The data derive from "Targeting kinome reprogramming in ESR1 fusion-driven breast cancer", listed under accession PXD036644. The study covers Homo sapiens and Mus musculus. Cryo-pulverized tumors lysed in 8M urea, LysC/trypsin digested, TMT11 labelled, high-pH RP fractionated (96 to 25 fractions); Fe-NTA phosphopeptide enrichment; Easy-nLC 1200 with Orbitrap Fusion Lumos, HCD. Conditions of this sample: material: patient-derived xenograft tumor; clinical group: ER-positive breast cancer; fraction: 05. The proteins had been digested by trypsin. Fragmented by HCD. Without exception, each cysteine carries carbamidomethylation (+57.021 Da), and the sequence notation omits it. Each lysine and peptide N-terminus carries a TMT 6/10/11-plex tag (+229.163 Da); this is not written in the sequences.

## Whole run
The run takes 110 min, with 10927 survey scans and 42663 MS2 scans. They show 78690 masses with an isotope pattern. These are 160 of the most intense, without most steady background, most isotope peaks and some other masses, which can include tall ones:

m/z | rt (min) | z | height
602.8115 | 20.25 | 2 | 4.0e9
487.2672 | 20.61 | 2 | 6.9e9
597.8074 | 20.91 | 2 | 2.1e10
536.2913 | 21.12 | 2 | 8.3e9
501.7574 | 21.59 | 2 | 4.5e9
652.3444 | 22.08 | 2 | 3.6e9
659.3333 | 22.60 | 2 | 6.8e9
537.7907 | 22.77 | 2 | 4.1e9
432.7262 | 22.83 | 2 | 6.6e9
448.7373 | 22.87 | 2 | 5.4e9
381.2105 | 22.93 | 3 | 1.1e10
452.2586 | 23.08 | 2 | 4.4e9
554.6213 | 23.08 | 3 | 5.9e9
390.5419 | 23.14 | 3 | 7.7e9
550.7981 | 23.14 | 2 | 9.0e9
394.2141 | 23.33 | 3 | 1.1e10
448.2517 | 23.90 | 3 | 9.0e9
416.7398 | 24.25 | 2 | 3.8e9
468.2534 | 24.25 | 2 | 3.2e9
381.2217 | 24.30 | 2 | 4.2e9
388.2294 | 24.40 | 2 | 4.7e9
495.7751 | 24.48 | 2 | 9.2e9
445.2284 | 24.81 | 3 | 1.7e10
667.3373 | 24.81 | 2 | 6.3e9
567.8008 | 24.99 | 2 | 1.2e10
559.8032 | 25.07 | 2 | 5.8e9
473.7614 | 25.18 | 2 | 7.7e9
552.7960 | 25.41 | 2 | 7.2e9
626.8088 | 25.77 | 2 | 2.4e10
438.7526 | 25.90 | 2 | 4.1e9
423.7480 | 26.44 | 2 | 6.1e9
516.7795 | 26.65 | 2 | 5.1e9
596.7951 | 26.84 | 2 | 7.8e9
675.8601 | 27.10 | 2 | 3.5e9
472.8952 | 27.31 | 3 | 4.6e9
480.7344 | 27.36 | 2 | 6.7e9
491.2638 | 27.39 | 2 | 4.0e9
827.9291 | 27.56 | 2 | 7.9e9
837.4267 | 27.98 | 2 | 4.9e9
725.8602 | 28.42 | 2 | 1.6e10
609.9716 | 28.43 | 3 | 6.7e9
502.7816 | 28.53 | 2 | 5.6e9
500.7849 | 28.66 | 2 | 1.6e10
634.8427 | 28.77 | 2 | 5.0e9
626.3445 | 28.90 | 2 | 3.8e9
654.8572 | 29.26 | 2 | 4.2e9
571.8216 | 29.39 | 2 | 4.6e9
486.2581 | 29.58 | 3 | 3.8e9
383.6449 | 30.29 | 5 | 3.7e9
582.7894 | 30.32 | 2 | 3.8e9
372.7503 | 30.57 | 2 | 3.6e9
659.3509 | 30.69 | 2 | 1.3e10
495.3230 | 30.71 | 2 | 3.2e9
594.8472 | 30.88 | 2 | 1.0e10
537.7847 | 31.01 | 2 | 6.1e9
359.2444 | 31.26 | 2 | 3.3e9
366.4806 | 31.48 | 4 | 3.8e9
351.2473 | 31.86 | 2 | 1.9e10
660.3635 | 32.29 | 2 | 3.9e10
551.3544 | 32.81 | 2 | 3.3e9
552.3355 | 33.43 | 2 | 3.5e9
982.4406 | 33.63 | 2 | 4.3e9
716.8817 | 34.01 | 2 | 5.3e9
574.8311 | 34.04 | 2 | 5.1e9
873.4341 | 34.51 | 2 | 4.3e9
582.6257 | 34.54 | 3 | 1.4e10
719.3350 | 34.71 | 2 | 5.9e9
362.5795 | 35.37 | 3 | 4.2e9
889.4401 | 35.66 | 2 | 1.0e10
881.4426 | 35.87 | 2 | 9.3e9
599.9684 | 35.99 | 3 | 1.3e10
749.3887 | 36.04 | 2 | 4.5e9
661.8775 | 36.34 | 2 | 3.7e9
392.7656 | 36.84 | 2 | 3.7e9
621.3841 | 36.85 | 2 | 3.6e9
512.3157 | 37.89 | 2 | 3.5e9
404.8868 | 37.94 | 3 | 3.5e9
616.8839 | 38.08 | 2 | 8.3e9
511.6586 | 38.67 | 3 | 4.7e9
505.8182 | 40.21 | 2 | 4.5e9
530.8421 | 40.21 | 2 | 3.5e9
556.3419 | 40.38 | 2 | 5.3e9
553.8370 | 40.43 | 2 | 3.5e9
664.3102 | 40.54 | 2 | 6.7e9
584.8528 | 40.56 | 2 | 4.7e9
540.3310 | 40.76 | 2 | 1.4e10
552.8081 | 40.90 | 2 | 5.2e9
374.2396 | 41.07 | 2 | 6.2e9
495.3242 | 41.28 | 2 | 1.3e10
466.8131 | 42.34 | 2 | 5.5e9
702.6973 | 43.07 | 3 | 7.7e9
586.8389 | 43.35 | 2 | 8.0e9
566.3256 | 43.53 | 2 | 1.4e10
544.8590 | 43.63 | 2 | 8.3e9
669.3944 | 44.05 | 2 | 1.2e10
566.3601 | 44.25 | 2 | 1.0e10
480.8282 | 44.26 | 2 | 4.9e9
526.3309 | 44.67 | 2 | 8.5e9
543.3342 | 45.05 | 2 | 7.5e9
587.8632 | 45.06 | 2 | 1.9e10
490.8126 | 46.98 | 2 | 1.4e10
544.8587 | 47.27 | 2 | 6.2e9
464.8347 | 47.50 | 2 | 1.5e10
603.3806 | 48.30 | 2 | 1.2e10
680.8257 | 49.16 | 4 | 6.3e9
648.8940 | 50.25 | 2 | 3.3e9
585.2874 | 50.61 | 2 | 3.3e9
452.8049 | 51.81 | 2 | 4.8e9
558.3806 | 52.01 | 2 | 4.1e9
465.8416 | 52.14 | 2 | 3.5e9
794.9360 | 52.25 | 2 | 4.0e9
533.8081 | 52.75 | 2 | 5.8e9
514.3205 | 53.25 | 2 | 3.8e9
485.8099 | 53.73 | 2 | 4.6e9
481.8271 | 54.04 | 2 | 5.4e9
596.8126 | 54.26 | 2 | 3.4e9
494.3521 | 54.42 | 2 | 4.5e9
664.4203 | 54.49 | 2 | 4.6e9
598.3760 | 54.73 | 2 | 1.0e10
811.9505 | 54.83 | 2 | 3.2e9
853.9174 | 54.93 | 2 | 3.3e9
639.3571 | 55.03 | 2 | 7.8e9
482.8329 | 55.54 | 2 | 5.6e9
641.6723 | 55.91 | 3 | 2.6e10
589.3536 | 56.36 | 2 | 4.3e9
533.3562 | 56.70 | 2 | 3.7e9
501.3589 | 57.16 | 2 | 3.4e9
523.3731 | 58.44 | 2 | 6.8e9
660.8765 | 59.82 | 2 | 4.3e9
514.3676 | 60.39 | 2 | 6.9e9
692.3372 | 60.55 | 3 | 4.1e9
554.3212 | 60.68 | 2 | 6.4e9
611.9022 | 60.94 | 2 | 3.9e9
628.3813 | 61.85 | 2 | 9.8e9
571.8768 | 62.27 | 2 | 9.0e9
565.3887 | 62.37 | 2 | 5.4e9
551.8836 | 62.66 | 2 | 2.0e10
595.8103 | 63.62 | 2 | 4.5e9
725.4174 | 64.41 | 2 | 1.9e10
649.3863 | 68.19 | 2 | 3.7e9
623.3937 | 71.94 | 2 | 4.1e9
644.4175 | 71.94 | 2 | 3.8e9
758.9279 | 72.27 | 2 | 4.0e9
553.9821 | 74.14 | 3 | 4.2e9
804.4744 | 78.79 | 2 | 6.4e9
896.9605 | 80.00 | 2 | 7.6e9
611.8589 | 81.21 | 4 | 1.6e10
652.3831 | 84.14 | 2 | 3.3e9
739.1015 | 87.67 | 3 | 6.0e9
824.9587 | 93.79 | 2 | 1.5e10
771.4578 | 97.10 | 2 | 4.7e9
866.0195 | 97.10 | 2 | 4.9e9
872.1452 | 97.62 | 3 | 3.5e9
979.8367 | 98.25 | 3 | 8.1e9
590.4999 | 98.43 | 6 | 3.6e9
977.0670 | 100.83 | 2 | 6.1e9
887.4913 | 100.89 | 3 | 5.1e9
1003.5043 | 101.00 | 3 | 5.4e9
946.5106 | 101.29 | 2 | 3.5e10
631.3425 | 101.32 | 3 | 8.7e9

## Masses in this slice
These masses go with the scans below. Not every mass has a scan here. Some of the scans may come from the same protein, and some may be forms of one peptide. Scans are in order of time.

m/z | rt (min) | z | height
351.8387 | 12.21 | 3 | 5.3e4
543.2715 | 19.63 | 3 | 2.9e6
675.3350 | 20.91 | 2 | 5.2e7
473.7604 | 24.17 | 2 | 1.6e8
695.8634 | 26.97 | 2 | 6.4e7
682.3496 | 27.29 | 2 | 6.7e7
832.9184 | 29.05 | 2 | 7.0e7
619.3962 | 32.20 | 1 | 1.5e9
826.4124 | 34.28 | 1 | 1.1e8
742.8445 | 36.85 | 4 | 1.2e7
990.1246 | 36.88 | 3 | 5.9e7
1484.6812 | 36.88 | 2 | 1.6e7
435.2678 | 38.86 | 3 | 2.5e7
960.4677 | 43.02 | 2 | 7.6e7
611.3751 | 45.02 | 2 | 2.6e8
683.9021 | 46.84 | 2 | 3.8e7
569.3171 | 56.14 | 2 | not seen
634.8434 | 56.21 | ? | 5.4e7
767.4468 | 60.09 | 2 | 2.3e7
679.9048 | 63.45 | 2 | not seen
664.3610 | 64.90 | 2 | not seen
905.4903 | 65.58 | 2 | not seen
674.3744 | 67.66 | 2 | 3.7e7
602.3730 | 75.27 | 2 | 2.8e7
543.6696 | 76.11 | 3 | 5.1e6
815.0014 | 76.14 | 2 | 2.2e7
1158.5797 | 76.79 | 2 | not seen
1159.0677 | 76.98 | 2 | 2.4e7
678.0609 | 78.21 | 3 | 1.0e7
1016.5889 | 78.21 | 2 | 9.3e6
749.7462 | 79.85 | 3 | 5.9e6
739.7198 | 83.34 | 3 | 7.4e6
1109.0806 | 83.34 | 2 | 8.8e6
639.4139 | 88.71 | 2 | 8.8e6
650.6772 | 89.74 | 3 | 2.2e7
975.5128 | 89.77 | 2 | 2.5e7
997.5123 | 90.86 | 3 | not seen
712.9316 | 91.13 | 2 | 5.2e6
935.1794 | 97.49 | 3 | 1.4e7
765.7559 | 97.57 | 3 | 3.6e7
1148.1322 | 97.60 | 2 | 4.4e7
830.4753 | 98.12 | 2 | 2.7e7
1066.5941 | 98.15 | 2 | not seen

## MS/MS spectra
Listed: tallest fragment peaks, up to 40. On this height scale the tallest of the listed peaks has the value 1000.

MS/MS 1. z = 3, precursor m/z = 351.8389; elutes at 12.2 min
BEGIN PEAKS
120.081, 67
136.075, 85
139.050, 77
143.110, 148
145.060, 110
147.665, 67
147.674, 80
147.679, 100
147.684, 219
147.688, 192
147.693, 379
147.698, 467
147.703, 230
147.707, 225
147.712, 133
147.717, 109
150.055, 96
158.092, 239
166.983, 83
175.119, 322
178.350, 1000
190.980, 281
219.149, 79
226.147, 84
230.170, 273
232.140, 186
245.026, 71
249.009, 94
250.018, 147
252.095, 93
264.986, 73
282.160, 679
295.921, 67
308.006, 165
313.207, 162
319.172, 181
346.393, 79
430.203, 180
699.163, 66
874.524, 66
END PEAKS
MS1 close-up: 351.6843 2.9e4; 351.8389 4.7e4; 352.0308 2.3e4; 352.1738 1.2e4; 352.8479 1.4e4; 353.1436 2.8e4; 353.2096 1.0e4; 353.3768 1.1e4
Candidate: no confident match

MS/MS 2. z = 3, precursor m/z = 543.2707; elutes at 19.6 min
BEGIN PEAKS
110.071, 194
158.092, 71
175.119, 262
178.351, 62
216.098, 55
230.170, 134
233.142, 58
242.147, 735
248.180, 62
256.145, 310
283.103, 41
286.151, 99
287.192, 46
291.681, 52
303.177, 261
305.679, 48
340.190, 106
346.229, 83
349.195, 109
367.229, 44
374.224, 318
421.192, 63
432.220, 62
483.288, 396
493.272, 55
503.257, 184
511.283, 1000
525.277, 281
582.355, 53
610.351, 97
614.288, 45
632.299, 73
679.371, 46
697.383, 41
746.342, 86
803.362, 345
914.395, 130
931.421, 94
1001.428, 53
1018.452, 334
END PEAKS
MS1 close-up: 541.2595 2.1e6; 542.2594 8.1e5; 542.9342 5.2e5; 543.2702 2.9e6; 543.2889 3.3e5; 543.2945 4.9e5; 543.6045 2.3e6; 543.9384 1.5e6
Candidate: GSHVSQGNEAEQR, probability 99%
From: BRCA1-A complex subunit RAP80 (Uimc1, Q5U5Q9, Mus musculus)
Matched peaks: 511.283 -> b3, 483.288 -> a3, 803.362 -> y7, 1018.452 -> y9, 374.224 -> b2, 256.145 -> b3++, 175.119 -> y1, 303.177 -> y2, 110.071 -> imm. H, 503.257 -> y4, 230.170 -> intact tag, 914.395 -> y8-NH3, 349.195 -> b5++, 340.190 -> b5-H2O++, 286.151 -> y2-NH3, 610.351 -> b4, 931.421 -> y8, 746.342 -> y6, 346.229 -> a2, 632.299 -> y5, 158.092 -> y1-NH3, 432.220 -> y3, 216.098 -> int SQ, 493.272 -> b3-H2O, 582.355 -> a4, 1001.428 -> y9-NH3, 305.679 -> b4++, 679.371 -> b5-H2O, 287.192 -> b1, 614.288 -> y5-H2O, 697.383 -> b5

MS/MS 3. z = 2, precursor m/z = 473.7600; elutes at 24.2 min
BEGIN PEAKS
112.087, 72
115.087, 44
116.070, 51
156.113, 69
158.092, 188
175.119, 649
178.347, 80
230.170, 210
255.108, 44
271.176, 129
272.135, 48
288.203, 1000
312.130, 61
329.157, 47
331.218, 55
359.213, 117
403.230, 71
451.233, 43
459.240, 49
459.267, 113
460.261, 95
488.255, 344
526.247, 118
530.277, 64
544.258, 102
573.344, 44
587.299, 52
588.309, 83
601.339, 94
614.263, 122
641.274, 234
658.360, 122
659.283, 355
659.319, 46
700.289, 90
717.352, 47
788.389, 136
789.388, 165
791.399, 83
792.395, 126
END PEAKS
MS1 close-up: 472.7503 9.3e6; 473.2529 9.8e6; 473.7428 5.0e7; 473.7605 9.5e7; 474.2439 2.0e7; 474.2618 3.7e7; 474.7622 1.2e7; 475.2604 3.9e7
Candidate: EELGGGR, probability 98%
From: Protein phosphatase Slingshot homolog 2 (SSH2, Q76I76)
Matched peaks: 175.119 -> y1, 488.255 -> b2, 230.170 -> intact tag, 158.092 -> y1-NH3, 658.360 -> b4, 359.213 -> b1, 459.267 -> y5, 460.261 -> a2, 601.339 -> b3, 588.309 -> y6, 112.087 -> imm. R-NH3, 331.218 -> a1, 272.135 -> y3-NH3, 329.157 -> y4-NH3, 573.344 -> a3

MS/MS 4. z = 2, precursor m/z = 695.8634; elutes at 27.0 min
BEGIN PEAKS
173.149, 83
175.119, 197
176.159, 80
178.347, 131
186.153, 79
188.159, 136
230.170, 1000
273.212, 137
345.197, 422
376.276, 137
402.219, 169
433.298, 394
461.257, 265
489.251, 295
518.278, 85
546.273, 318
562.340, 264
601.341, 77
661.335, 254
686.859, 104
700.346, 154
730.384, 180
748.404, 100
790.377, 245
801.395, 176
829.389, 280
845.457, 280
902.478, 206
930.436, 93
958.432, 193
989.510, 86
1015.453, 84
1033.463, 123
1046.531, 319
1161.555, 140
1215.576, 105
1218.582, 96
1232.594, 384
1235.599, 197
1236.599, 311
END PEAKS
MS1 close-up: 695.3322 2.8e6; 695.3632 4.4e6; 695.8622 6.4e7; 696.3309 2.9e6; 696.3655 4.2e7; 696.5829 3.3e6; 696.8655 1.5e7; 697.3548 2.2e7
Candidate: DGSGPGEEGK, probability 99%
From: Exocyst complex component 8 (EXOC8, Q8IYI6)
Matched peaks: 230.170 -> intact tag, 345.197 -> b1, 433.298 -> y2, 1046.531 -> y9, 546.273 -> b4, 489.251 -> b3, 845.457 -> y6, 829.389 -> b7, 461.257 -> a3, 562.340 -> y3, 902.478 -> y7, 958.432 -> b8, 801.395 -> a7, 402.219 -> b2, 700.346 -> b6, 376.276 -> y1, 686.859 -> precursor-H2O++, 748.404 -> y5, 930.436 -> a8, 989.510 -> y8, 518.278 -> a4, 1015.453 -> b9

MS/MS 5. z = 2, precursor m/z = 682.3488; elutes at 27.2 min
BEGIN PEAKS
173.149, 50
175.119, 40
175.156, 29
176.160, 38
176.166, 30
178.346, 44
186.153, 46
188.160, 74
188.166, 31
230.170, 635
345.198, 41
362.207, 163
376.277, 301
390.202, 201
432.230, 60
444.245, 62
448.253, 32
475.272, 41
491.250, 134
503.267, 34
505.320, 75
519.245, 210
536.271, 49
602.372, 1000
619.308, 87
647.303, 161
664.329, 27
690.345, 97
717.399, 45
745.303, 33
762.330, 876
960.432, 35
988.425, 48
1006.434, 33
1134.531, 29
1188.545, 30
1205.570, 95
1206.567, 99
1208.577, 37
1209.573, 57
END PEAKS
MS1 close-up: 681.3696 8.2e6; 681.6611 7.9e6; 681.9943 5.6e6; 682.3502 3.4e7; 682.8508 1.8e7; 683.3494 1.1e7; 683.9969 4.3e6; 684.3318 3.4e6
Candidate: CEQDPEK, probability 99%
From: Exocyst complex component 8 (EXOC8, Q8IYI6)
Matched peaks: 602.372 -> y3, 762.330 -> b4, 230.170 -> intact tag, 376.277 -> y1, 519.245 -> b2, 390.202 -> b1, 362.207 -> a1, 647.303 -> b3, 491.250 -> a2, 619.308 -> a3, 505.320 -> y2, 988.425 -> b6, 717.399 -> y4, 960.432 -> a6, 745.303 -> b4-NH3

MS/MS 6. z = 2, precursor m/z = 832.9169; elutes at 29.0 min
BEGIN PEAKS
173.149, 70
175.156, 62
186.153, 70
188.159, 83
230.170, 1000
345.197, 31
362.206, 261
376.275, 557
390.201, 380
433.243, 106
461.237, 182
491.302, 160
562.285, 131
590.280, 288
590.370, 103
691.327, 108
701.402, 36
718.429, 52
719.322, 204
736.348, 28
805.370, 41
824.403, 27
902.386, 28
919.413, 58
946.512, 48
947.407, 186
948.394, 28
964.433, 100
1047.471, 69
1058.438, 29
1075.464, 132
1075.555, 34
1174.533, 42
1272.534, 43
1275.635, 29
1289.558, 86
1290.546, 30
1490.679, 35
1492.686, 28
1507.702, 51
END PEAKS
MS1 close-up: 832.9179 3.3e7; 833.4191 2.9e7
Candidate: CAEENNQVDK, probability 99%
From: Excitatory amino acid transporter 3 (SLC1A1, P43005)
Matched peaks: 230.170 -> intact tag, 376.275 -> y1, 390.201 -> b1, 590.280 -> b3, 362.206 -> a1, 719.322 -> b4, 947.407 -> b6, 461.237 -> b2, 491.302 -> y2, 1075.464 -> b7, 562.285 -> a3, 691.327 -> a4, 433.243 -> a2, 590.370 -> y3, 1289.558 -> b9, 1047.471 -> a7, 919.413 -> a6, 718.429 -> y4, 946.512 -> y6, 1272.534 -> b9-NH3, 1174.533 -> b8, 701.402 -> y4-NH3, 1075.555 -> y7, 1275.635 -> y9, 1058.438 -> b7-NH3, 824.403 -> precursor-NH3++

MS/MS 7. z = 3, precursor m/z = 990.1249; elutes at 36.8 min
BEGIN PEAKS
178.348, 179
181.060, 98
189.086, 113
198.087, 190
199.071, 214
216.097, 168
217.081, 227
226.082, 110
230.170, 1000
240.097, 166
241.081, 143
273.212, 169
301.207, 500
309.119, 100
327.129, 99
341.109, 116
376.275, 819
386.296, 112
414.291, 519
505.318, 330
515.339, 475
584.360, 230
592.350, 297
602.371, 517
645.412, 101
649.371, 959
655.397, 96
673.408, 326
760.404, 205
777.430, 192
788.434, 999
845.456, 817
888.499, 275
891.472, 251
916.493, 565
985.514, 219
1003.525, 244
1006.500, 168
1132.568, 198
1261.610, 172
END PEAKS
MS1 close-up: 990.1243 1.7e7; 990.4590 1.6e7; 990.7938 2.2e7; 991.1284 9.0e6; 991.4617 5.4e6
Candidate: ALTSADGASEEQSQNDEDNQGSEK, probability 99%
From: Small ribosomal subunit protein mS27 (MRPS27, Q92552)
Matched peaks: 230.170 -> intact tag, 788.434 -> b6, 649.371 -> y4, 376.275 -> y1, 845.456 -> b7, 916.493 -> b8, 414.291 -> b2, 602.371 -> b4, 301.207 -> b1, 515.339 -> b3, 505.318 -> y2, 673.408 -> b5, 592.350 -> y3, 888.499 -> a8, 891.472 -> y6, 1003.525 -> b9, 584.360 -> b4-H2O, 217.081 -> int SE, 985.514 -> b9-H2O, 199.071 -> int SE-H2O, 760.404 -> y5-NH3, 1132.568 -> b10, 777.430 -> y5, 198.087 -> int QS-H2O, 1261.610 -> b11, 273.212 -> a1, 1006.500 -> y7, 216.097 -> int QS, 189.086 -> int TS, 386.296 -> a2, 645.412 -> a5, 655.397 -> b5-H2O

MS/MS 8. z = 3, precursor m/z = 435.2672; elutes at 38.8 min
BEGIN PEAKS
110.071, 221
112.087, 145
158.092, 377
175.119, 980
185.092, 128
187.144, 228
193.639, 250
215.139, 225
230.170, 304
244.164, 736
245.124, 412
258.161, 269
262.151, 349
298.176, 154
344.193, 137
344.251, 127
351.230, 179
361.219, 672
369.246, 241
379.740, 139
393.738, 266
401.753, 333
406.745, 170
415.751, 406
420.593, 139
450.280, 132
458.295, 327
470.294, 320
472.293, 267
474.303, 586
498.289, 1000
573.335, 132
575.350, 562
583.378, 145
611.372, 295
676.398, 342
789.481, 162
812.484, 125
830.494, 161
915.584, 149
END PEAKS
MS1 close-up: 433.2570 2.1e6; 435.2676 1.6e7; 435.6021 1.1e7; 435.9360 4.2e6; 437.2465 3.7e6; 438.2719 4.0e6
Candidate: REITTLVSR, probability 99%
From: GDH/6PGL endoplasmic bifunctional protein (H6PD, O95479)
Matched peaks: 498.289 -> b2-NH3, 175.119 -> y1, 361.219 -> y3, 474.303 -> y4, 575.350 -> y5, 245.124 -> y2-NH3, 415.751 -> b5++, 158.092 -> y1-NH3, 262.151 -> y2, 676.398 -> y6, 230.170 -> intact tag, 611.372 -> b3-NH3, 258.161 -> b2++, 472.293 -> b6++, 193.639 -> b1++, 187.144 -> int IT-CO, 215.139 -> int IT, 406.745 -> b5-H2O++, 789.481 -> y7, 830.494 -> b5, 112.087 -> imm. R-NH3, 344.193 -> y3-NH3, 812.484 -> b5-H2O

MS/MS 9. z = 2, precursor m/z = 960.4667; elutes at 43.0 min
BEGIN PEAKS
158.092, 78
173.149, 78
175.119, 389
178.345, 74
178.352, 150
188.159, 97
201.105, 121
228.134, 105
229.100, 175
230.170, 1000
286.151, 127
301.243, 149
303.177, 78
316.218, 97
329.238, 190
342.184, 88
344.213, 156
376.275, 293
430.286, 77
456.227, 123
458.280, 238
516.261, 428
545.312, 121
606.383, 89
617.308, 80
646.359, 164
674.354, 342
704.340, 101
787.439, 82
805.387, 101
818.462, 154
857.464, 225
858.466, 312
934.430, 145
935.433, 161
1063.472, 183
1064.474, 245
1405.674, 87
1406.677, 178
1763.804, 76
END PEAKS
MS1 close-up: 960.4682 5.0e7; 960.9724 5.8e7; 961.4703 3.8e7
Candidate: NGDTSTEEPMLNVQR, probability 99%
From: Small ribosomal subunit protein mS34 (MRPS34, P82930)
Matched peaks: 230.170 -> intact tag, 516.261 -> b3, 175.119 -> y1, 857.464 -> y7, 1063.472 -> b8, 935.433 -> b7 iso1, 344.213 -> b1, 934.430 -> b7, 286.151 -> y2-NH3, 456.227 -> int PMLN, 704.340 -> b5, 805.387 -> b6, 316.218 -> a1, 342.184 -> int PML, 617.308 -> b4, 158.092 -> y1-NH3, 303.177 -> y2

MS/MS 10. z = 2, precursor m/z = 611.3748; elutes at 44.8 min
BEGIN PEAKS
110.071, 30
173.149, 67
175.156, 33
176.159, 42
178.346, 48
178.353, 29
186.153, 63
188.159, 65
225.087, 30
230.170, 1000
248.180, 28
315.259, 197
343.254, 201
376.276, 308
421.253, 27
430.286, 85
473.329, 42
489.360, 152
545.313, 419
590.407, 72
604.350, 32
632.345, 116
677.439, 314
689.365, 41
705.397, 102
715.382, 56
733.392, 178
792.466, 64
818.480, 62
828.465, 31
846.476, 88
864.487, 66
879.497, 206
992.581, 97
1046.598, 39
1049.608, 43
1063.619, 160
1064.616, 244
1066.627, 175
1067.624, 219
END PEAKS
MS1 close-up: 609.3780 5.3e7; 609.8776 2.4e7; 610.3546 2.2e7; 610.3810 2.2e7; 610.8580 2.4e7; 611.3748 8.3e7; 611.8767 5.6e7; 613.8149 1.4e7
Candidate: LSDSTLK, probability 90%; or ISDSTLK, probability 5%
From: U5 small nuclear ribonucleoprotein 200 kDa helicase (SNRNP200, O75643) (or a close relative)
Matched peaks, assuming the first: 230.170 -> intact tag, 545.313 -> b3, 677.439 -> y4, 376.276 -> y1, 879.497 -> y6, 343.254 -> b1, 315.259 -> a1, 733.392 -> b5, 489.360 -> y2, 632.345 -> b4, 705.397 -> a5, 846.476 -> b6, 430.286 -> b2, 590.407 -> y3, 792.466 -> y5, 818.480 -> a6, 715.382 -> b5-H2O, 604.350 -> a4, 828.465 -> b6-H2O

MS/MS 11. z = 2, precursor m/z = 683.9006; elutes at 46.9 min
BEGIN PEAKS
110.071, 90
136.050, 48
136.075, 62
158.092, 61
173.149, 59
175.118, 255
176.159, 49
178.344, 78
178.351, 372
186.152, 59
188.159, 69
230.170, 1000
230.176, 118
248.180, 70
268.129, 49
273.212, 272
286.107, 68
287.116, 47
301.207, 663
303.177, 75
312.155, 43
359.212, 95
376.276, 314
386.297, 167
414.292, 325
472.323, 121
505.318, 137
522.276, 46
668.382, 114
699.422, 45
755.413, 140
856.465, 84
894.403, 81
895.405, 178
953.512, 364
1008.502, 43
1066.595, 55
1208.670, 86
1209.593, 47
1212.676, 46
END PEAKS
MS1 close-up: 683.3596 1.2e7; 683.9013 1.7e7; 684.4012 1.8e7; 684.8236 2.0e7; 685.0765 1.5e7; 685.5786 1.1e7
Candidate: ALPTSYEK, probability 99%
From: Complement component C9 (C9, P06683, Mus musculus)
Matched peaks: 230.170 -> intact tag, 301.207 -> b1, 953.512 -> y6, 414.292 -> b2, 376.276 -> y1, 273.212 -> a1, 386.297 -> a2, 755.413 -> y4, 505.318 -> y2, 668.382 -> y3, 856.465 -> y5, 136.075 -> imm. Y, 1066.595 -> y7, 699.422 -> b5

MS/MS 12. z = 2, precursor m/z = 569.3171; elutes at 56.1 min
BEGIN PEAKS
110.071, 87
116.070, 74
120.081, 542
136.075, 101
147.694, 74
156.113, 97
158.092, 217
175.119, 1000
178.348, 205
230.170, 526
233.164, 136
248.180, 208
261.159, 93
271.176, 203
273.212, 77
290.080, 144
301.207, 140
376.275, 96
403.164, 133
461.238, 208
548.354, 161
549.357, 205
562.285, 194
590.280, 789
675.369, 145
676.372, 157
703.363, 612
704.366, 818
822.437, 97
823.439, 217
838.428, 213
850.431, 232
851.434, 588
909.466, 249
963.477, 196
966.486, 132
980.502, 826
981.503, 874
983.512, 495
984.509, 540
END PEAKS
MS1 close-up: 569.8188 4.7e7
Candidate: ACELFLR, probability 99%
From: Exocyst complex component 8 (EXOC8, Q8IYI6)
Matched peaks: 175.119 -> y1, 590.280 -> b3, 703.363 -> b4, 120.081 -> imm. F, 230.170 -> intact tag, 850.431 -> b5, 158.092 -> y1-NH3, 461.238 -> b2, 271.176 -> y2-NH3, 562.285 -> a3, 548.354 -> y4, 675.369 -> a4, 301.207 -> b1, 403.164 -> int CEL, 822.437 -> a5, 273.212 -> a1

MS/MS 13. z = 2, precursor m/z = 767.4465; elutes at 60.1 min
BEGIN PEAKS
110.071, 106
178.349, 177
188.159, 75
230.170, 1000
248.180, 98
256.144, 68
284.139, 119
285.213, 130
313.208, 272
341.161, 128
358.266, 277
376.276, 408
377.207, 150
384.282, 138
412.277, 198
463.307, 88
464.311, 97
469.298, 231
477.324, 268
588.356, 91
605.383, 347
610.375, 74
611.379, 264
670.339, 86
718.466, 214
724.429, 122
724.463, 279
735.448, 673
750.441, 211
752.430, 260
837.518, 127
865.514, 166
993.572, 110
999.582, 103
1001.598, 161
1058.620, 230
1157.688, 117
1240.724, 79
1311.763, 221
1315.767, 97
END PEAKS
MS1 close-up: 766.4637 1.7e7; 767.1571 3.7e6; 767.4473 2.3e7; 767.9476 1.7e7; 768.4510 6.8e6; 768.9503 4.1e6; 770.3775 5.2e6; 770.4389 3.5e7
Candidate: M[Oxidation]VGPWIQTK, probability 99%
From: Alpha-actinin-4 (Actn4, P57780, Mus musculus)
Matched peaks: 230.170 -> intact tag, 735.448 -> precursor-CH4SO++, 376.276 -> y1, 605.383 -> y3, 358.266 -> y1-H2O, 477.324 -> y2, 752.430 -> b5-CH4SO, 469.298 -> b3-CH4SO, 1058.620 -> y7, 718.466 -> y4, 412.277 -> b2-CH4SO, 865.514 -> b6-CH4SO, 1001.598 -> y6, 377.207 -> b1, 341.161 -> int GPW, 1157.688 -> y8, 993.572 -> b7-CH4SO, 588.356 -> y3-NH3

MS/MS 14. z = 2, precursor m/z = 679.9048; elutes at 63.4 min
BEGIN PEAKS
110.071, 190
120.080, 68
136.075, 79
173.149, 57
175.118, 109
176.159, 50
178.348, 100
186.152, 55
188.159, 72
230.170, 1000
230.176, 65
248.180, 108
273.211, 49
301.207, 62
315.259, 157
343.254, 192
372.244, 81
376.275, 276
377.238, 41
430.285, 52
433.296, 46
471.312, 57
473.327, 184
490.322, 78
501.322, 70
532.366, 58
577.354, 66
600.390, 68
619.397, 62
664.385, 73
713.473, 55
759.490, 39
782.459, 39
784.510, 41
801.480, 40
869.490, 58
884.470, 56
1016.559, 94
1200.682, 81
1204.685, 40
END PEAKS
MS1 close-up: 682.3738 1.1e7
Candidate: IFSYSGVK, probability 99%
From: Guanylate-binding protein 1 (Gbp1, Q01514, Mus musculus)
Matched peaks: 230.170 -> intact tag, 376.275 -> y1, 343.254 -> b1, 315.259 -> a1, 1016.559 -> y7, 136.075 -> imm. Y, 490.322 -> b2, 120.080 -> imm. F, 577.354 -> b3, 619.397 -> y4, 532.366 -> y3, 869.490 -> y6, 884.470 -> b6, 782.459 -> y5

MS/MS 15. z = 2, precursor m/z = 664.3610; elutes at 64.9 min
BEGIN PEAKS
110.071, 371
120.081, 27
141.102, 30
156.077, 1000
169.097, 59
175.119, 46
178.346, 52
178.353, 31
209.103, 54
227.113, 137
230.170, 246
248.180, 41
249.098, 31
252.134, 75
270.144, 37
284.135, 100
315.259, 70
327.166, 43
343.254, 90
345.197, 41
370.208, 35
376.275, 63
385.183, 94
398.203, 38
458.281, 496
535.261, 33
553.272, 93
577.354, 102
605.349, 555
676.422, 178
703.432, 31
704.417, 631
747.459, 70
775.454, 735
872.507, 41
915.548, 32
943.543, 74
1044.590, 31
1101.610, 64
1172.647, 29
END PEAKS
Candidate: LDFVAPATGAH, probability 99%
From: U5 small nuclear ribonucleoprotein 200 kDa helicase (SNRNP200, O75643)
Matched peaks: 156.077 -> y1, 775.454 -> b5, 704.417 -> b4, 605.349 -> b3, 458.281 -> b2, 110.071 -> imm. H, 230.170 -> intact tag, 676.422 -> a4, 227.113 -> y2, 577.354 -> a3, 284.135 -> y3, 385.183 -> y4, 553.272 -> y6, 343.254 -> b1, 252.134 -> int PAT-H2O, 943.543 -> b7, 747.459 -> a5, 315.259 -> a1, 1101.610 -> b9, 169.097 -> int AP, 209.103 -> y2-H2O, 327.166 -> int PATG, 872.507 -> b6, 398.203 -> int PATGA, 270.144 -> int PAT, 535.261 -> y6-H2O, 915.548 -> a7, 1044.590 -> b8, 141.102 -> int AP-CO, 1172.647 -> b10, 120.081 -> imm. F

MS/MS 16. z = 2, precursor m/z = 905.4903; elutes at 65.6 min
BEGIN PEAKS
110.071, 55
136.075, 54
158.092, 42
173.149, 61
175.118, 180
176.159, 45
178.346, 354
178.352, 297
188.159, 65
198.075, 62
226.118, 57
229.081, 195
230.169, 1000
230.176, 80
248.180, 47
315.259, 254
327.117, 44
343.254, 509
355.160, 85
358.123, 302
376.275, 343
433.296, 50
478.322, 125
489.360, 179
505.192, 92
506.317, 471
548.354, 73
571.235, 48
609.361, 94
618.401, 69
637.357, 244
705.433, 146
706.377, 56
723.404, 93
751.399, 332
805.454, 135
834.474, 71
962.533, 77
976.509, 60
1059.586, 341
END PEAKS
Candidate: LYMNPGAESELK, probability 99%
From: Intermembrane lipid transfer protein VPS13C (Vps13c, Q8BX70, Mus musculus)
Matched peaks: 230.169 -> intact tag, 343.254 -> b1, 506.317 -> b2, 376.275 -> y1, 1059.586 -> y8, 751.399 -> b4, 315.259 -> a1, 637.357 -> b3, 489.360 -> y2, 705.433 -> y4, 478.322 -> a2, 609.361 -> a3, 723.404 -> a4, 355.160 -> int PGAE, 962.533 -> y7, 834.474 -> y5, 618.401 -> y3, 976.509 -> b7, 226.118 -> int PGA, 136.075 -> imm. Y, 571.235 -> int PGAESE

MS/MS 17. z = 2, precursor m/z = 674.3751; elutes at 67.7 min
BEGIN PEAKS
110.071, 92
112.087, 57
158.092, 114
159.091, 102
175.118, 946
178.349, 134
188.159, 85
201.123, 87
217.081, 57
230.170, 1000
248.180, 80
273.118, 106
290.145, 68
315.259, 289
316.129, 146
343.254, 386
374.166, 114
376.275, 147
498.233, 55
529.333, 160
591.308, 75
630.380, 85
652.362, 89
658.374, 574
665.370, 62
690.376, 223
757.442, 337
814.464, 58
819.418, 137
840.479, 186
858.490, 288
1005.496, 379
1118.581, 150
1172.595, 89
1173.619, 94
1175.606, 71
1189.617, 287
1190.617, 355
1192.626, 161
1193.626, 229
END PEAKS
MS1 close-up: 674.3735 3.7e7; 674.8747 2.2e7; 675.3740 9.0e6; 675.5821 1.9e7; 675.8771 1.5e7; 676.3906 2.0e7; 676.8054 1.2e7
Candidate: LWEVTVTDR, probability 99%
From: NF-kappa-B inhibitor-interacting Ras-like protein 1 (NKIRAS1, Q9NYS0)
Matched peaks: 230.170 -> intact tag, 175.118 -> y1, 658.374 -> b3, 343.254 -> b1, 1005.496 -> y8, 757.442 -> b4, 315.259 -> a1, 858.490 -> b5, 690.376 -> y6, 840.479 -> b5-H2O, 529.333 -> b2, 316.129 -> int WE, 819.418 -> y7, 374.166 -> y3-NH3, 158.092 -> y1-NH3, 273.118 -> y2-NH3, 159.091 -> imm. W, 201.123 -> int VT, 630.380 -> a3, 591.308 -> y5, 290.145 -> y2, 665.370 -> precursor-H2O++, 217.081 -> int TD, 112.087 -> imm. R-NH3

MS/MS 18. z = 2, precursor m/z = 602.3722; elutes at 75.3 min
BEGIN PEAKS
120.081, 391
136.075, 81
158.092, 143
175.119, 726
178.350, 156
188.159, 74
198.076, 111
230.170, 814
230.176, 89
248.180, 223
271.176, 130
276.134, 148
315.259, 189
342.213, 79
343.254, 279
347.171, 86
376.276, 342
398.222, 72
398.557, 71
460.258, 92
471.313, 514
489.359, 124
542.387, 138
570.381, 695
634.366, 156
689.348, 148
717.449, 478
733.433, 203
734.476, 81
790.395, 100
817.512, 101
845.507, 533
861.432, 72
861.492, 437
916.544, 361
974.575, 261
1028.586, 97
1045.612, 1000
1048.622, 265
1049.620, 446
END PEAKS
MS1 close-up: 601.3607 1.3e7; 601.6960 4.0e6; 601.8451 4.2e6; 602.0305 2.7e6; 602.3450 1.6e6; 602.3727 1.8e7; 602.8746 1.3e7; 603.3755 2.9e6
Candidate: LQVFQALR, probability 99%
From: GDH/6PGL endoplasmic bifunctional protein (H6PD, O95479)
Matched peaks: 230.170 -> intact tag, 175.119 -> y1, 570.381 -> b3, 845.507 -> b5, 471.313 -> b2, 717.449 -> b4, 861.492 -> y7, 120.081 -> imm. F, 916.544 -> b6, 343.254 -> b1, 733.433 -> y6, 315.259 -> a1, 634.366 -> y5, 276.134 -> int FQ, 158.092 -> y1-NH3, 542.387 -> a3, 271.176 -> y2-NH3, 817.512 -> a5, 460.258 -> int FQAL, 347.171 -> int FQA, 342.213 -> y3-NH3

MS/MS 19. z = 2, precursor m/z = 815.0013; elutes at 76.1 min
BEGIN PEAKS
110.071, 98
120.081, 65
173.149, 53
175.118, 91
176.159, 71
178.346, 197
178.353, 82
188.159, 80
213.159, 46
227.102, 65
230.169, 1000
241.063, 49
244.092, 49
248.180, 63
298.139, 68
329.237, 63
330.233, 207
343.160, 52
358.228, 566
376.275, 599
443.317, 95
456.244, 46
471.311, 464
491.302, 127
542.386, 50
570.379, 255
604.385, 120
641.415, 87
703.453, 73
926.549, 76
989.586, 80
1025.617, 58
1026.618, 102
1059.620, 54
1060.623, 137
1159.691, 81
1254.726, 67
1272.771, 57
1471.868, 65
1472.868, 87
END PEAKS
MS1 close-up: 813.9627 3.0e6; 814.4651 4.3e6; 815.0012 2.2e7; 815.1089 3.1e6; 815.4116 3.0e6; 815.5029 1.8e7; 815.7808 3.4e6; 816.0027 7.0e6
Candidate: QLVAGDIVLDK, probability 99%
From: AFG2-interacting ribosome maturation factor (AIRIM, Q9NX04)
Matched peaks: 230.169 -> intact tag, 376.275 -> y1, 358.228 -> b1, 471.311 -> b2, 570.379 -> b3, 330.233 -> a1, 491.302 -> y2, 604.385 -> y3, 443.317 -> a2, 641.415 -> b4, 926.549 -> b7, 703.453 -> y4, 1025.617 -> b8, 1059.620 -> y8, 343.160 -> int VAGD, 542.386 -> a3, 244.092 -> int AGD, 213.159 -> int LV

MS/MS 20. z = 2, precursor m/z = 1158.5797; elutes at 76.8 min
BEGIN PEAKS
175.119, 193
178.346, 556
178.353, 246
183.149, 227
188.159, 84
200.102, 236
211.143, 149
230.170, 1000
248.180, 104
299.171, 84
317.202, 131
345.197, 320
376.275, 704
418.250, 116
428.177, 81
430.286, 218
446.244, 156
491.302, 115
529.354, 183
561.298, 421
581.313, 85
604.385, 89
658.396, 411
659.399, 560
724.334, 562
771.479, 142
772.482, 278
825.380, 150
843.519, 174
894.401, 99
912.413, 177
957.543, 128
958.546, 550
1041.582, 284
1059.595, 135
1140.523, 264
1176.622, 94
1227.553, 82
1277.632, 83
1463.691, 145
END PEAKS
Candidate: DTYDTSIDSLEENLDK, probability 99%
From: Isoform 3 of Ligand-dependent corepressor (LCOR, Q96JN0-3)
Matched peaks: 230.170 -> intact tag, 376.275 -> y1, 724.334 -> b4, 345.197 -> b1, 1140.523 -> b8, 912.413 -> b6, 446.244 -> b2, 825.380 -> b5, 317.202 -> a1, 418.250 -> a2, 491.302 -> y2, 894.401 -> b6-H2O, 1176.622 -> y8, 604.385 -> y3, 581.313 -> a3, 1227.553 -> b9

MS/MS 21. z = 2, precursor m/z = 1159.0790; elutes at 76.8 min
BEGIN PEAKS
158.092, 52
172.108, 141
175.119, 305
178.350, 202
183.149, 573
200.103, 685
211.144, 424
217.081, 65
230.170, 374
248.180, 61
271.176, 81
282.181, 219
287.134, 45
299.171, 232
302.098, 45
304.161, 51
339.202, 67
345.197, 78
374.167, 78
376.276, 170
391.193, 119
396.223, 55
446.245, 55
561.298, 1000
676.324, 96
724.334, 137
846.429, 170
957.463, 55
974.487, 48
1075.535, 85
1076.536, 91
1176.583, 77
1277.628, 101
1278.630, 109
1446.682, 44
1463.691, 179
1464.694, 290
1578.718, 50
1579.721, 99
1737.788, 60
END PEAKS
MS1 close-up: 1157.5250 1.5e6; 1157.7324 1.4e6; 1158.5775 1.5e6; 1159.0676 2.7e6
Candidate: DTYDTSIDSLEENLDK as its M+1 isotope, probability 65%
From: Isoform 3 of Ligand-dependent corepressor (LCOR, Q96JN0-3), if the peptide is right
Matched peaks: 230.170 -> intact tag, 376.276 -> y1, 724.334 -> b4, 345.197 -> b1, 446.245 -> b2

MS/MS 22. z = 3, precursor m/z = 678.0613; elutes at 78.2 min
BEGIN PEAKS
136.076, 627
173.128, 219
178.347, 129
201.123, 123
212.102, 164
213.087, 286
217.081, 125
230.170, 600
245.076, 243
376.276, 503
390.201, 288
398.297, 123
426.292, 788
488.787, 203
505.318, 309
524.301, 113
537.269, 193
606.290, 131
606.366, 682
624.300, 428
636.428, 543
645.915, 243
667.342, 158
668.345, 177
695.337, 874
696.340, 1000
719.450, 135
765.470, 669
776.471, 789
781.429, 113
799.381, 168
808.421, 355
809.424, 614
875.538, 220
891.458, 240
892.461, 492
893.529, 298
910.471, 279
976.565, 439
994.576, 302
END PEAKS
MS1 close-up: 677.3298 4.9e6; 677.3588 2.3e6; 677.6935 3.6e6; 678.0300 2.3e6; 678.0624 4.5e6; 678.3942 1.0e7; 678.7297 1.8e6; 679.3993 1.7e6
Candidate: PVPLEQTYVGITEK, probability 99%
From: U5 small nuclear ribonucleoprotein 200 kDa helicase (SNRNP200, O75643)
Matched peaks: 776.471 -> y5, 426.292 -> b2, 606.366 -> y3, 765.470 -> b5, 136.076 -> imm. Y, 230.170 -> intact tag, 636.428 -> b4, 376.276 -> y1, 976.565 -> b7-H2O, 505.318 -> y2, 994.576 -> b7, 893.529 -> b6, 875.538 -> y6, 719.450 -> y4, 398.297 -> a2

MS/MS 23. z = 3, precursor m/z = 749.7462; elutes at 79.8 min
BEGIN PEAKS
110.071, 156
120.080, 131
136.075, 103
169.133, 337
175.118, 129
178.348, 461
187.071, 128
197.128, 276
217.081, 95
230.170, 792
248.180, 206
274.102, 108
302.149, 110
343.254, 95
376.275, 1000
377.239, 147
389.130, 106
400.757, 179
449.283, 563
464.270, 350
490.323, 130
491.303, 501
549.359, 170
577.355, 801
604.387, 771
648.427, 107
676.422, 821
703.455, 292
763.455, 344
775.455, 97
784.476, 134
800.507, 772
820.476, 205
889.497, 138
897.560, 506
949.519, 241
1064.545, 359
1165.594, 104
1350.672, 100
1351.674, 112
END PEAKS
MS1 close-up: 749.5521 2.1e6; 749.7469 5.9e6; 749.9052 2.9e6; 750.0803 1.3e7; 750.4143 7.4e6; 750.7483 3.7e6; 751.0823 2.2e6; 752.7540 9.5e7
Candidate: FSLVSGEDTANPPVIDK, probability 99%
From: Intermembrane lipid transfer protein VPS13C (Vps13c, Q8BX70, Mus musculus)
Matched peaks: 376.275 -> y1, 676.422 -> b4, 577.355 -> b3, 230.170 -> intact tag, 800.507 -> y5, 604.387 -> y3, 449.283 -> y6++, 897.560 -> y6, 491.303 -> y2, 1064.545 -> b8, 464.270 -> b2, 763.455 -> b5, 169.133 -> int PV-CO, 703.455 -> y4, 197.128 -> int PV, 949.519 -> b7, 820.476 -> b6, 400.757 -> y5++, 549.359 -> a3, 377.239 -> b1, 120.080 -> imm. F, 187.071 -> int GE, 1351.674 -> b11 iso1, 274.102 -> int SGE, 648.427 -> a4, 389.130 -> int SGED, 1165.594 -> b9, 1350.672 -> b11, 217.081 -> int DT

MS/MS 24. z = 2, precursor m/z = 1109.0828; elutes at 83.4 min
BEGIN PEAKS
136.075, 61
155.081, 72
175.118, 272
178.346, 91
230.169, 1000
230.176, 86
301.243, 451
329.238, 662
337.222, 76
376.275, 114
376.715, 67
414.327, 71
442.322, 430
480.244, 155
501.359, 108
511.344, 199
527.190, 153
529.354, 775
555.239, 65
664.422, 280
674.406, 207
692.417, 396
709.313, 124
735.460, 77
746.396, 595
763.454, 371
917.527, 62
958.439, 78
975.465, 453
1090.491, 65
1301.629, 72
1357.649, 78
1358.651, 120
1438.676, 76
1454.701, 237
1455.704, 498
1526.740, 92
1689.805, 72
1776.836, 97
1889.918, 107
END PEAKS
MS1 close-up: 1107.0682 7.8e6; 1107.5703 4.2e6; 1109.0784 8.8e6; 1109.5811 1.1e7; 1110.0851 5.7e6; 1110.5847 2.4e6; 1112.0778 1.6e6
Candidate: VLSYAPGPLDNDMQQLAR, probability 99%
From: Sepiapterin reductase (Spr, Q64105, Mus musculus)
Matched peaks: 230.169 -> intact tag, 529.354 -> b3, 329.238 -> b1, 746.396 -> y6, 975.465 -> y8, 301.243 -> a1, 442.322 -> b2, 692.417 -> b4, 763.454 -> b5, 664.422 -> a4, 175.118 -> y1, 1454.701 -> y13, 674.406 -> b4-H2O, 511.344 -> b3-H2O, 480.244 -> int PGPLD, 1358.651 -> y12 iso1, 501.359 -> a3, 1357.649 -> y12, 958.439 -> y8-NH3, 735.460 -> a5, 155.081 -> int PG, 414.327 -> a2, 1090.491 -> y9, 555.239 -> int PLDND, 917.527 -> b7, 136.075 -> imm. Y

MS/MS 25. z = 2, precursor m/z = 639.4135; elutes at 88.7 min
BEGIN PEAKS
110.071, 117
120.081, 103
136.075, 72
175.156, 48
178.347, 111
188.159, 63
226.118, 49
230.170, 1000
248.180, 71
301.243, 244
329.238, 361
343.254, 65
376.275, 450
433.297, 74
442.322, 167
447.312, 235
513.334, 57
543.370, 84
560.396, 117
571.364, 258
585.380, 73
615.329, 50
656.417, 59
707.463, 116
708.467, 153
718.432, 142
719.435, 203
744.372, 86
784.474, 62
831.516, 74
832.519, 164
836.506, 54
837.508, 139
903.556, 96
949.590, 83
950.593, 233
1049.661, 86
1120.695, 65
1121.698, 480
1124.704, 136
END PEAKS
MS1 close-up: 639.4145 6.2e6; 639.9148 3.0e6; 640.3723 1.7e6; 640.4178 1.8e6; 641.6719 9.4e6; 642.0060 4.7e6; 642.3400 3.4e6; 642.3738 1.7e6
Candidate: VLEFLAK, probability 99%
From: Melanoma-associated antigen B10 (MAGEB10, Q96LZ2) (or a close relative)
Matched peaks: 230.170 -> intact tag, 376.275 -> y1, 329.238 -> b1, 571.364 -> b3, 301.243 -> a1, 447.312 -> y2, 442.322 -> b2, 718.432 -> b4, 560.396 -> y3, 707.463 -> y4, 120.081 -> imm. F, 543.370 -> a3, 949.590 -> y6, 831.516 -> b5, 836.506 -> y5

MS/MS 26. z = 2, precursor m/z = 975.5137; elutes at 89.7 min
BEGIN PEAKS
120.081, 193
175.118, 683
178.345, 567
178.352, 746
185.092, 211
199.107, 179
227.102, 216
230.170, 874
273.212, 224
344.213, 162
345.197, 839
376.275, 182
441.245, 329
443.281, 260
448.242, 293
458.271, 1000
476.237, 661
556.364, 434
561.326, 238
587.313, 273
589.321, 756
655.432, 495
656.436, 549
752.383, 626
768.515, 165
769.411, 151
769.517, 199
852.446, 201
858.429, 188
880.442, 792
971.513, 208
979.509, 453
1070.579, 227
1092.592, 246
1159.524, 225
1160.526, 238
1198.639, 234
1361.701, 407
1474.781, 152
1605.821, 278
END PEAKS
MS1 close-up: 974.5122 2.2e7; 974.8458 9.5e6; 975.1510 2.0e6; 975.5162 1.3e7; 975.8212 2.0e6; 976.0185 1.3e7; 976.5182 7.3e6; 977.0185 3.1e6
Candidate: DMLYQVLAAEEPSVR, probability 99%
From: Sepiapterin reductase (Spr, Q64105, Mus musculus)
Matched peaks: 458.271 -> y4, 230.170 -> intact tag, 345.197 -> b1, 880.442 -> b5, 589.321 -> b3, 175.118 -> y1, 476.237 -> b2, 752.383 -> b4, 979.509 -> b6, 1361.701 -> y12, 441.245 -> y4-NH3, 448.242 -> a2, 1605.821 -> y14, 587.313 -> y5, 1092.592 -> b7, 561.326 -> a3, 1198.639 -> y11, 1070.579 -> y10, 227.102 -> int EP, 185.092 -> int PS, 971.513 -> y9, 852.446 -> a5, 858.429 -> y8, 199.107 -> int EP-CO, 1474.781 -> y13

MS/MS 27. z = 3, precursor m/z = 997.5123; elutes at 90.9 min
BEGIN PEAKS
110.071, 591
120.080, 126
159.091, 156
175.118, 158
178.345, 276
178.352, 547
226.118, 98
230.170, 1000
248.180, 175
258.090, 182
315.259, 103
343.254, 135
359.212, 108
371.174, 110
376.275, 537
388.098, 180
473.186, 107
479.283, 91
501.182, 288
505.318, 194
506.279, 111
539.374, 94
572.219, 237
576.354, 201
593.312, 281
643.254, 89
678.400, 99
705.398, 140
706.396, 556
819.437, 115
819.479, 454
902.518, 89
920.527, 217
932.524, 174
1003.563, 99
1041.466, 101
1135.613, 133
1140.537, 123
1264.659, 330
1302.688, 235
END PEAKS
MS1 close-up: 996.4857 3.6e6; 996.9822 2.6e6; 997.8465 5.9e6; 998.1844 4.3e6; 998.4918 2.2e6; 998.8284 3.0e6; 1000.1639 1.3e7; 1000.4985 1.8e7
Candidate: EFSLLTTNEHWTPCILNEAEK, probability 99%
From: Intermembrane lipid transfer protein VPS13C (Vps13c, Q8BX70, Mus musculus)
Matched peaks: 230.170 -> intact tag, 110.071 -> imm. H, 706.396 -> b4, 376.275 -> y1, 819.479 -> b5, 1264.659 -> b9, 593.312 -> b3, 1302.688 -> y9, 920.527 -> b6, 576.354 -> y3, 505.318 -> y2, 258.090 -> int PC, 932.524 -> y6, 159.091 -> imm. W, 705.398 -> y4, 1135.613 -> b8, 120.080 -> imm. F, 819.437 -> y5, 506.279 -> b2, 371.174 -> int PCI, 359.212 -> b1, 678.400 -> a4, 1003.563 -> b7-H2O, 902.518 -> b6-H2O

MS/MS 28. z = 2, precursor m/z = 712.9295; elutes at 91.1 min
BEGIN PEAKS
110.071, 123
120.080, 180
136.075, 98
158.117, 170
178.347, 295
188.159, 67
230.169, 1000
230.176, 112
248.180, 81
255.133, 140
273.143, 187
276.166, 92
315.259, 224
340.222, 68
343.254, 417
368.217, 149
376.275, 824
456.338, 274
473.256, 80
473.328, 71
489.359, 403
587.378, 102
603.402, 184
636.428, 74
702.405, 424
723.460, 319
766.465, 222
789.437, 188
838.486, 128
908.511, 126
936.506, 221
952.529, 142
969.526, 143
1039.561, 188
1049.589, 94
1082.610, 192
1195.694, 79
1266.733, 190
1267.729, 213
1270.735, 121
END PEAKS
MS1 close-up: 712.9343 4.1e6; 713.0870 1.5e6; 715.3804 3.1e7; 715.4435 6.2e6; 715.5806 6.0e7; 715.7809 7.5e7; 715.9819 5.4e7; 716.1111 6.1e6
Candidate: LLMDSFIK, probability 99%
From: Small ribosomal subunit protein mS27 (MRPS27, Q92552)
Matched peaks: 230.169 -> intact tag, 376.275 -> y1, 702.405 -> b4, 343.254 -> b1, 489.359 -> y2, 723.460 -> y4, 456.338 -> b2, 315.259 -> a1, 936.506 -> b6, 1082.610 -> y7, 789.437 -> b5, 120.080 -> imm. F, 969.526 -> y6, 838.486 -> y5, 908.511 -> a6, 587.378 -> b3, 1049.589 -> b7, 636.428 -> y3

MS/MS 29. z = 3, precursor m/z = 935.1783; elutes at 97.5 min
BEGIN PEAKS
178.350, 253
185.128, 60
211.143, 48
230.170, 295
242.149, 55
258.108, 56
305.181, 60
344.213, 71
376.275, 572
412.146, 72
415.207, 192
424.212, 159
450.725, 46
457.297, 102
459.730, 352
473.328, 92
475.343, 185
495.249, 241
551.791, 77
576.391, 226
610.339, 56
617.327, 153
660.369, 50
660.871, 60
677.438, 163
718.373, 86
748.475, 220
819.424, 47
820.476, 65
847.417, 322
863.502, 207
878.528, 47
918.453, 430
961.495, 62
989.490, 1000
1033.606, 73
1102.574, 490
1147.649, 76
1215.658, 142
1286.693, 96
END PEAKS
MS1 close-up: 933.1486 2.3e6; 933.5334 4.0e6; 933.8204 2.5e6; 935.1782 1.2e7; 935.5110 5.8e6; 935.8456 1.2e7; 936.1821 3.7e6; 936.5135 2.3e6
Candidate: NLCTEAALLALQENGLDATTVK, probability 99%
From: ATPase family gene 2 protein homolog B (AFG2B, Q9BVQ7)
Matched peaks: 989.490 -> b7, 376.275 -> y1, 1102.574 -> b8, 918.453 -> b6, 847.417 -> b5, 230.170 -> intact tag, 576.391 -> y3, 748.475 -> y5, 863.502 -> y6, 475.343 -> y2, 677.438 -> y4, 617.327 -> b3, 1215.658 -> b9, 457.297 -> b2, 1286.693 -> b10, 718.373 -> b4, 1147.649 -> y9, 1033.606 -> y8, 344.213 -> b1, 961.495 -> a7, 185.128 -> int AL, 258.108 -> int QE, 242.149 -> int LQ, 819.424 -> a5

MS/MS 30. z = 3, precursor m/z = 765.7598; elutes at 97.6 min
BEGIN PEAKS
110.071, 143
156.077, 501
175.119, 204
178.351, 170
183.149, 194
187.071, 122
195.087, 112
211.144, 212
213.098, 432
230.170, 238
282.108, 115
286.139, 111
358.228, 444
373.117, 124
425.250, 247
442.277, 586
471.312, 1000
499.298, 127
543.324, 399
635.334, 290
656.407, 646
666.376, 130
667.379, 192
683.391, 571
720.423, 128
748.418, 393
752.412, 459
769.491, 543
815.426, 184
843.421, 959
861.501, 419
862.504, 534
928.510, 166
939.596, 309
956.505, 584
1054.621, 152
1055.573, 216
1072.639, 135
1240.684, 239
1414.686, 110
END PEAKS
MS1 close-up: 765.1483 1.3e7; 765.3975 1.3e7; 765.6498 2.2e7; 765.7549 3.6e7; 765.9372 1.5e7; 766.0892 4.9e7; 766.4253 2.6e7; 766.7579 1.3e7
Candidate: QLPDCIVGEDGLILTPLGR, probability 99%
From: Sphingomyelin phosphodiesterase 4 (SMPD4, Q9NXE4)
Matched peaks: 471.312 -> b2, 843.421 -> b5, 656.407 -> y6, 442.277 -> y4, 956.505 -> b6, 683.391 -> b4, 769.491 -> y7, 358.228 -> b1, 543.324 -> y5, 939.596 -> y9, 425.250 -> y4-NH3, 1240.684 -> y12, 230.170 -> intact tag, 1055.573 -> b7, 211.144 -> int LP, 175.119 -> y1, 183.149 -> int LP-CO, 815.426 -> a5, 928.510 -> a6, 1054.621 -> y10, 373.117 -> int PDC, 187.071 -> int GE, 286.139 -> int VGE

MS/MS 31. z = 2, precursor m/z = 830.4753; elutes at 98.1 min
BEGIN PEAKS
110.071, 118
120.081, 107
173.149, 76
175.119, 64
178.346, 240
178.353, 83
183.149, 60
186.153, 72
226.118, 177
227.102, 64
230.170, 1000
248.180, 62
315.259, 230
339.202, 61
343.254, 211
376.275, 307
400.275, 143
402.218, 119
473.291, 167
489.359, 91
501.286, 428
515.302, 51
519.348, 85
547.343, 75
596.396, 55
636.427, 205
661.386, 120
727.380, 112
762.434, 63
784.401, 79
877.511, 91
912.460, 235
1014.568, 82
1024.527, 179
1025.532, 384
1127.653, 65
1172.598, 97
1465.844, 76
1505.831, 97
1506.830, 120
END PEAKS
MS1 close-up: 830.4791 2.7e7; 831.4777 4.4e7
Candidate: LGFNTFDFIK, probability 99%
From: U5 small nuclear ribonucleoprotein 200 kDa helicase (SNRNP200, O75643)
Matched peaks: 230.170 -> intact tag, 376.275 -> y1, 315.259 -> a1, 343.254 -> b1, 636.427 -> y3, 1024.527 -> b7, 400.275 -> b2, 661.386 -> b4, 120.081 -> imm. F, 489.359 -> y2, 519.348 -> a3, 547.343 -> b3, 762.434 -> b5

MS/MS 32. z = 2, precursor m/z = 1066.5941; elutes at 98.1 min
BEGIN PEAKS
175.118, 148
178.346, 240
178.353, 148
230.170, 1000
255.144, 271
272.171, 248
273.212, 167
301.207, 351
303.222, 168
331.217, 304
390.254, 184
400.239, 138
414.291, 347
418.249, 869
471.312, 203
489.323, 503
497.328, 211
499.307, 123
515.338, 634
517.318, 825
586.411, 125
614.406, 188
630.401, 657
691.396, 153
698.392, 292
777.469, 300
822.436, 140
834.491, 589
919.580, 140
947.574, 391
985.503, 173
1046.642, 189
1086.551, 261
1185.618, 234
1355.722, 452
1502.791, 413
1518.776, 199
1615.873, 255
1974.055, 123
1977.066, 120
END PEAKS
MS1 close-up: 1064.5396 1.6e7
Candidate: TSVLFGLVTGTENQLAPR, probability 99%
From: Conserved oligomeric Golgi complex subunit 1 (COG1, Q8WTW3)
Matched peaks: 230.170 -> intact tag, 418.249 -> b2, 517.318 -> b3, 630.401 -> b4, 834.491 -> b6, 489.323 -> a3, 1355.722 -> y13, 1502.791 -> y14, 947.574 -> b7, 331.217 -> b1, 777.469 -> b5, 698.392 -> y6, 255.144 -> y2-NH3, 1086.551 -> y10, 1615.873 -> y15, 272.171 -> y2, 1185.618 -> y11, 1046.642 -> b8, 390.254 -> a2, 985.503 -> y9, 303.222 -> a1, 175.118 -> y1, 919.580 -> a7, 400.239 -> b2-H2O, 499.307 -> b3-H2O

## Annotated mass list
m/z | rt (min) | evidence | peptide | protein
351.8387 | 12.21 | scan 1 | unknown | -
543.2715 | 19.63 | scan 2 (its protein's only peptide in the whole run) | GSHVSQGNEAEQR | Uimc1 (rests on one peptide)
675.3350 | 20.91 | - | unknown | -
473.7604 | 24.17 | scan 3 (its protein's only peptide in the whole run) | EELGGGR | SSH2 (rests on one peptide)
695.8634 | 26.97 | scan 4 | DGSGPGEEGK | EXOC8
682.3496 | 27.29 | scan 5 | CEQDPEK | EXOC8
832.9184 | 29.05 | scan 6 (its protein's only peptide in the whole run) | CAEENNQVDK | SLC1A1 (rests on one peptide)
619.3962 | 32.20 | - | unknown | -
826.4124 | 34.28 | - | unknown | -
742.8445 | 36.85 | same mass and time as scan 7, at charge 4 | ALTSADGASEEQSQNDEDNQGSEK | MRPS27
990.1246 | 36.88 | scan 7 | ALTSADGASEEQSQNDEDNQGSEK | MRPS27
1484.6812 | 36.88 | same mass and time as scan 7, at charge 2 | ALTSADGASEEQSQNDEDNQGSEK | MRPS27
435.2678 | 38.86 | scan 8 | REITTLVSR | H6PD
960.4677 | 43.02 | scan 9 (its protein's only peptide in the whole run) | NGDTSTEEPMLNVQR | MRPS34 (rests on one peptide)
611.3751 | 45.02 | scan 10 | LSDSTLK | SNRNP200 (or a close relative)
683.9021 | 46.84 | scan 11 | ALPTSYEK | C9
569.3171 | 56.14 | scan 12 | ACELFLR | EXOC8
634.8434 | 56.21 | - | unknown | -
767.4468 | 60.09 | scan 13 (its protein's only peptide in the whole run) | M[Oxidation]VGPWIQTK | Actn4 (rests on one peptide)
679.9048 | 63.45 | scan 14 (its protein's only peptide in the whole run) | IFSYSGVK | Gbp1 (rests on one peptide)
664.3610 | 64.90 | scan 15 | LDFVAPATGAH | SNRNP200
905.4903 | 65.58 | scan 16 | LYMNPGAESELK | Vps13c
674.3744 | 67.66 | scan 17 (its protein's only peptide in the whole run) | LWEVTVTDR | NKIRAS1 (rests on one peptide)
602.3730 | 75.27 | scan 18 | LQVFQALR | H6PD
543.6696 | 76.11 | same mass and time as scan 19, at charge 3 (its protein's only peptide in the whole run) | QLVAGDIVLDK | AIRIM (rests on one peptide)
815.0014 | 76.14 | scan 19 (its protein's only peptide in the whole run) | QLVAGDIVLDK | AIRIM (rests on one peptide)
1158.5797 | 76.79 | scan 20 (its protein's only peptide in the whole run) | DTYDTSIDSLEENLDK | LCOR (rests on one peptide)
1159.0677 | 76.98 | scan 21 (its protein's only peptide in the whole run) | DTYDTSIDSLEENLDK as its M+1 isotope (uncertain) | LCOR, if the peptide is right (rests on one peptide)
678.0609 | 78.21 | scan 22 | PVPLEQTYVGITEK | SNRNP200
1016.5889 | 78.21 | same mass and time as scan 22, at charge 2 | PVPLEQTYVGITEK | SNRNP200
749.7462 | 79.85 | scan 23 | FSLVSGEDTANPPVIDK | Vps13c
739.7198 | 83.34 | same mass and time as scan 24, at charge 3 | VLSYAPGPLDNDMQQLAR | Spr
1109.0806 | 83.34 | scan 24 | VLSYAPGPLDNDMQQLAR | Spr
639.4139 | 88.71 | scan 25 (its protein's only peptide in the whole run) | VLEFLAK | MAGEB10 (or a close relative) (rests on one peptide)
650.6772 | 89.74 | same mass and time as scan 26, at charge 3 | DMLYQVLAAEEPSVR | Spr
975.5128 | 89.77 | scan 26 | DMLYQVLAAEEPSVR | Spr
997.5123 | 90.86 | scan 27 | EFSLLTTNEHWTPCILNEAEK | Vps13c
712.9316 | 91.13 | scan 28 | LLMDSFIK | MRPS27
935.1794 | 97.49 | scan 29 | NLCTEAALLALQENGLDATTVK | AFG2B
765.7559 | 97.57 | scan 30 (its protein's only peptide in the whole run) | QLPDCIVGEDGLILTPLGR | SMPD4 (rests on one peptide)
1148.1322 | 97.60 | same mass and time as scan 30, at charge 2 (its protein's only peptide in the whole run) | QLPDCIVGEDGLILTPLGR | SMPD4 (rests on one peptide)
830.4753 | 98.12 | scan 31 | LGFNTFDFIK | SNRNP200
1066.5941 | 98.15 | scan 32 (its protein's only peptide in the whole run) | TSVLFGLVTGTENQLAPR | COG1 (rests on one peptide)

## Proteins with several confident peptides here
- Scans 4, 5 and 12: 3 peptides of Exocyst complex component 8 (EXOC8, Q8IYI6). These scans cover residues 149-158, 427-433 and 664-670 of its 725 residues.
- Scans 7 and 28: 2 peptides of Small ribosomal subunit protein mS27 (MRPS27, Q92552). These scans cover residues 146-153 and 289-312 of its 414 residues.
- Scans 8 and 18: 2 peptides of GDH/6PGL endoplasmic bifunctional protein (H6PD, O95479). These scans cover residues 294-301 and 752-760 of its 791 residues.
- Scans 10, 15, 22 and 31: 4 peptides of U5 small nuclear ribonucleoprotein 200 kDa helicase (SNRNP200, O75643). These scans cover residues 310-319, 682-695, 1604-1610 and 2092-2102 of its 2136 residues. 1 of the peptides could also come from a close relative.
- Scans 16, 23 and 27: 3 peptides of Intermembrane lipid transfer protein VPS13C (Vps13c, Q8BX70, Mus musculus). These scans cover residues 224-244, 305-316 and 1273-1289 of its 3748 residues.
- Scans 24 and 26: 2 peptides of Sepiapterin reductase (Spr, Q64105, Mus musculus). These scans cover residues 179-211 of its 261 residues.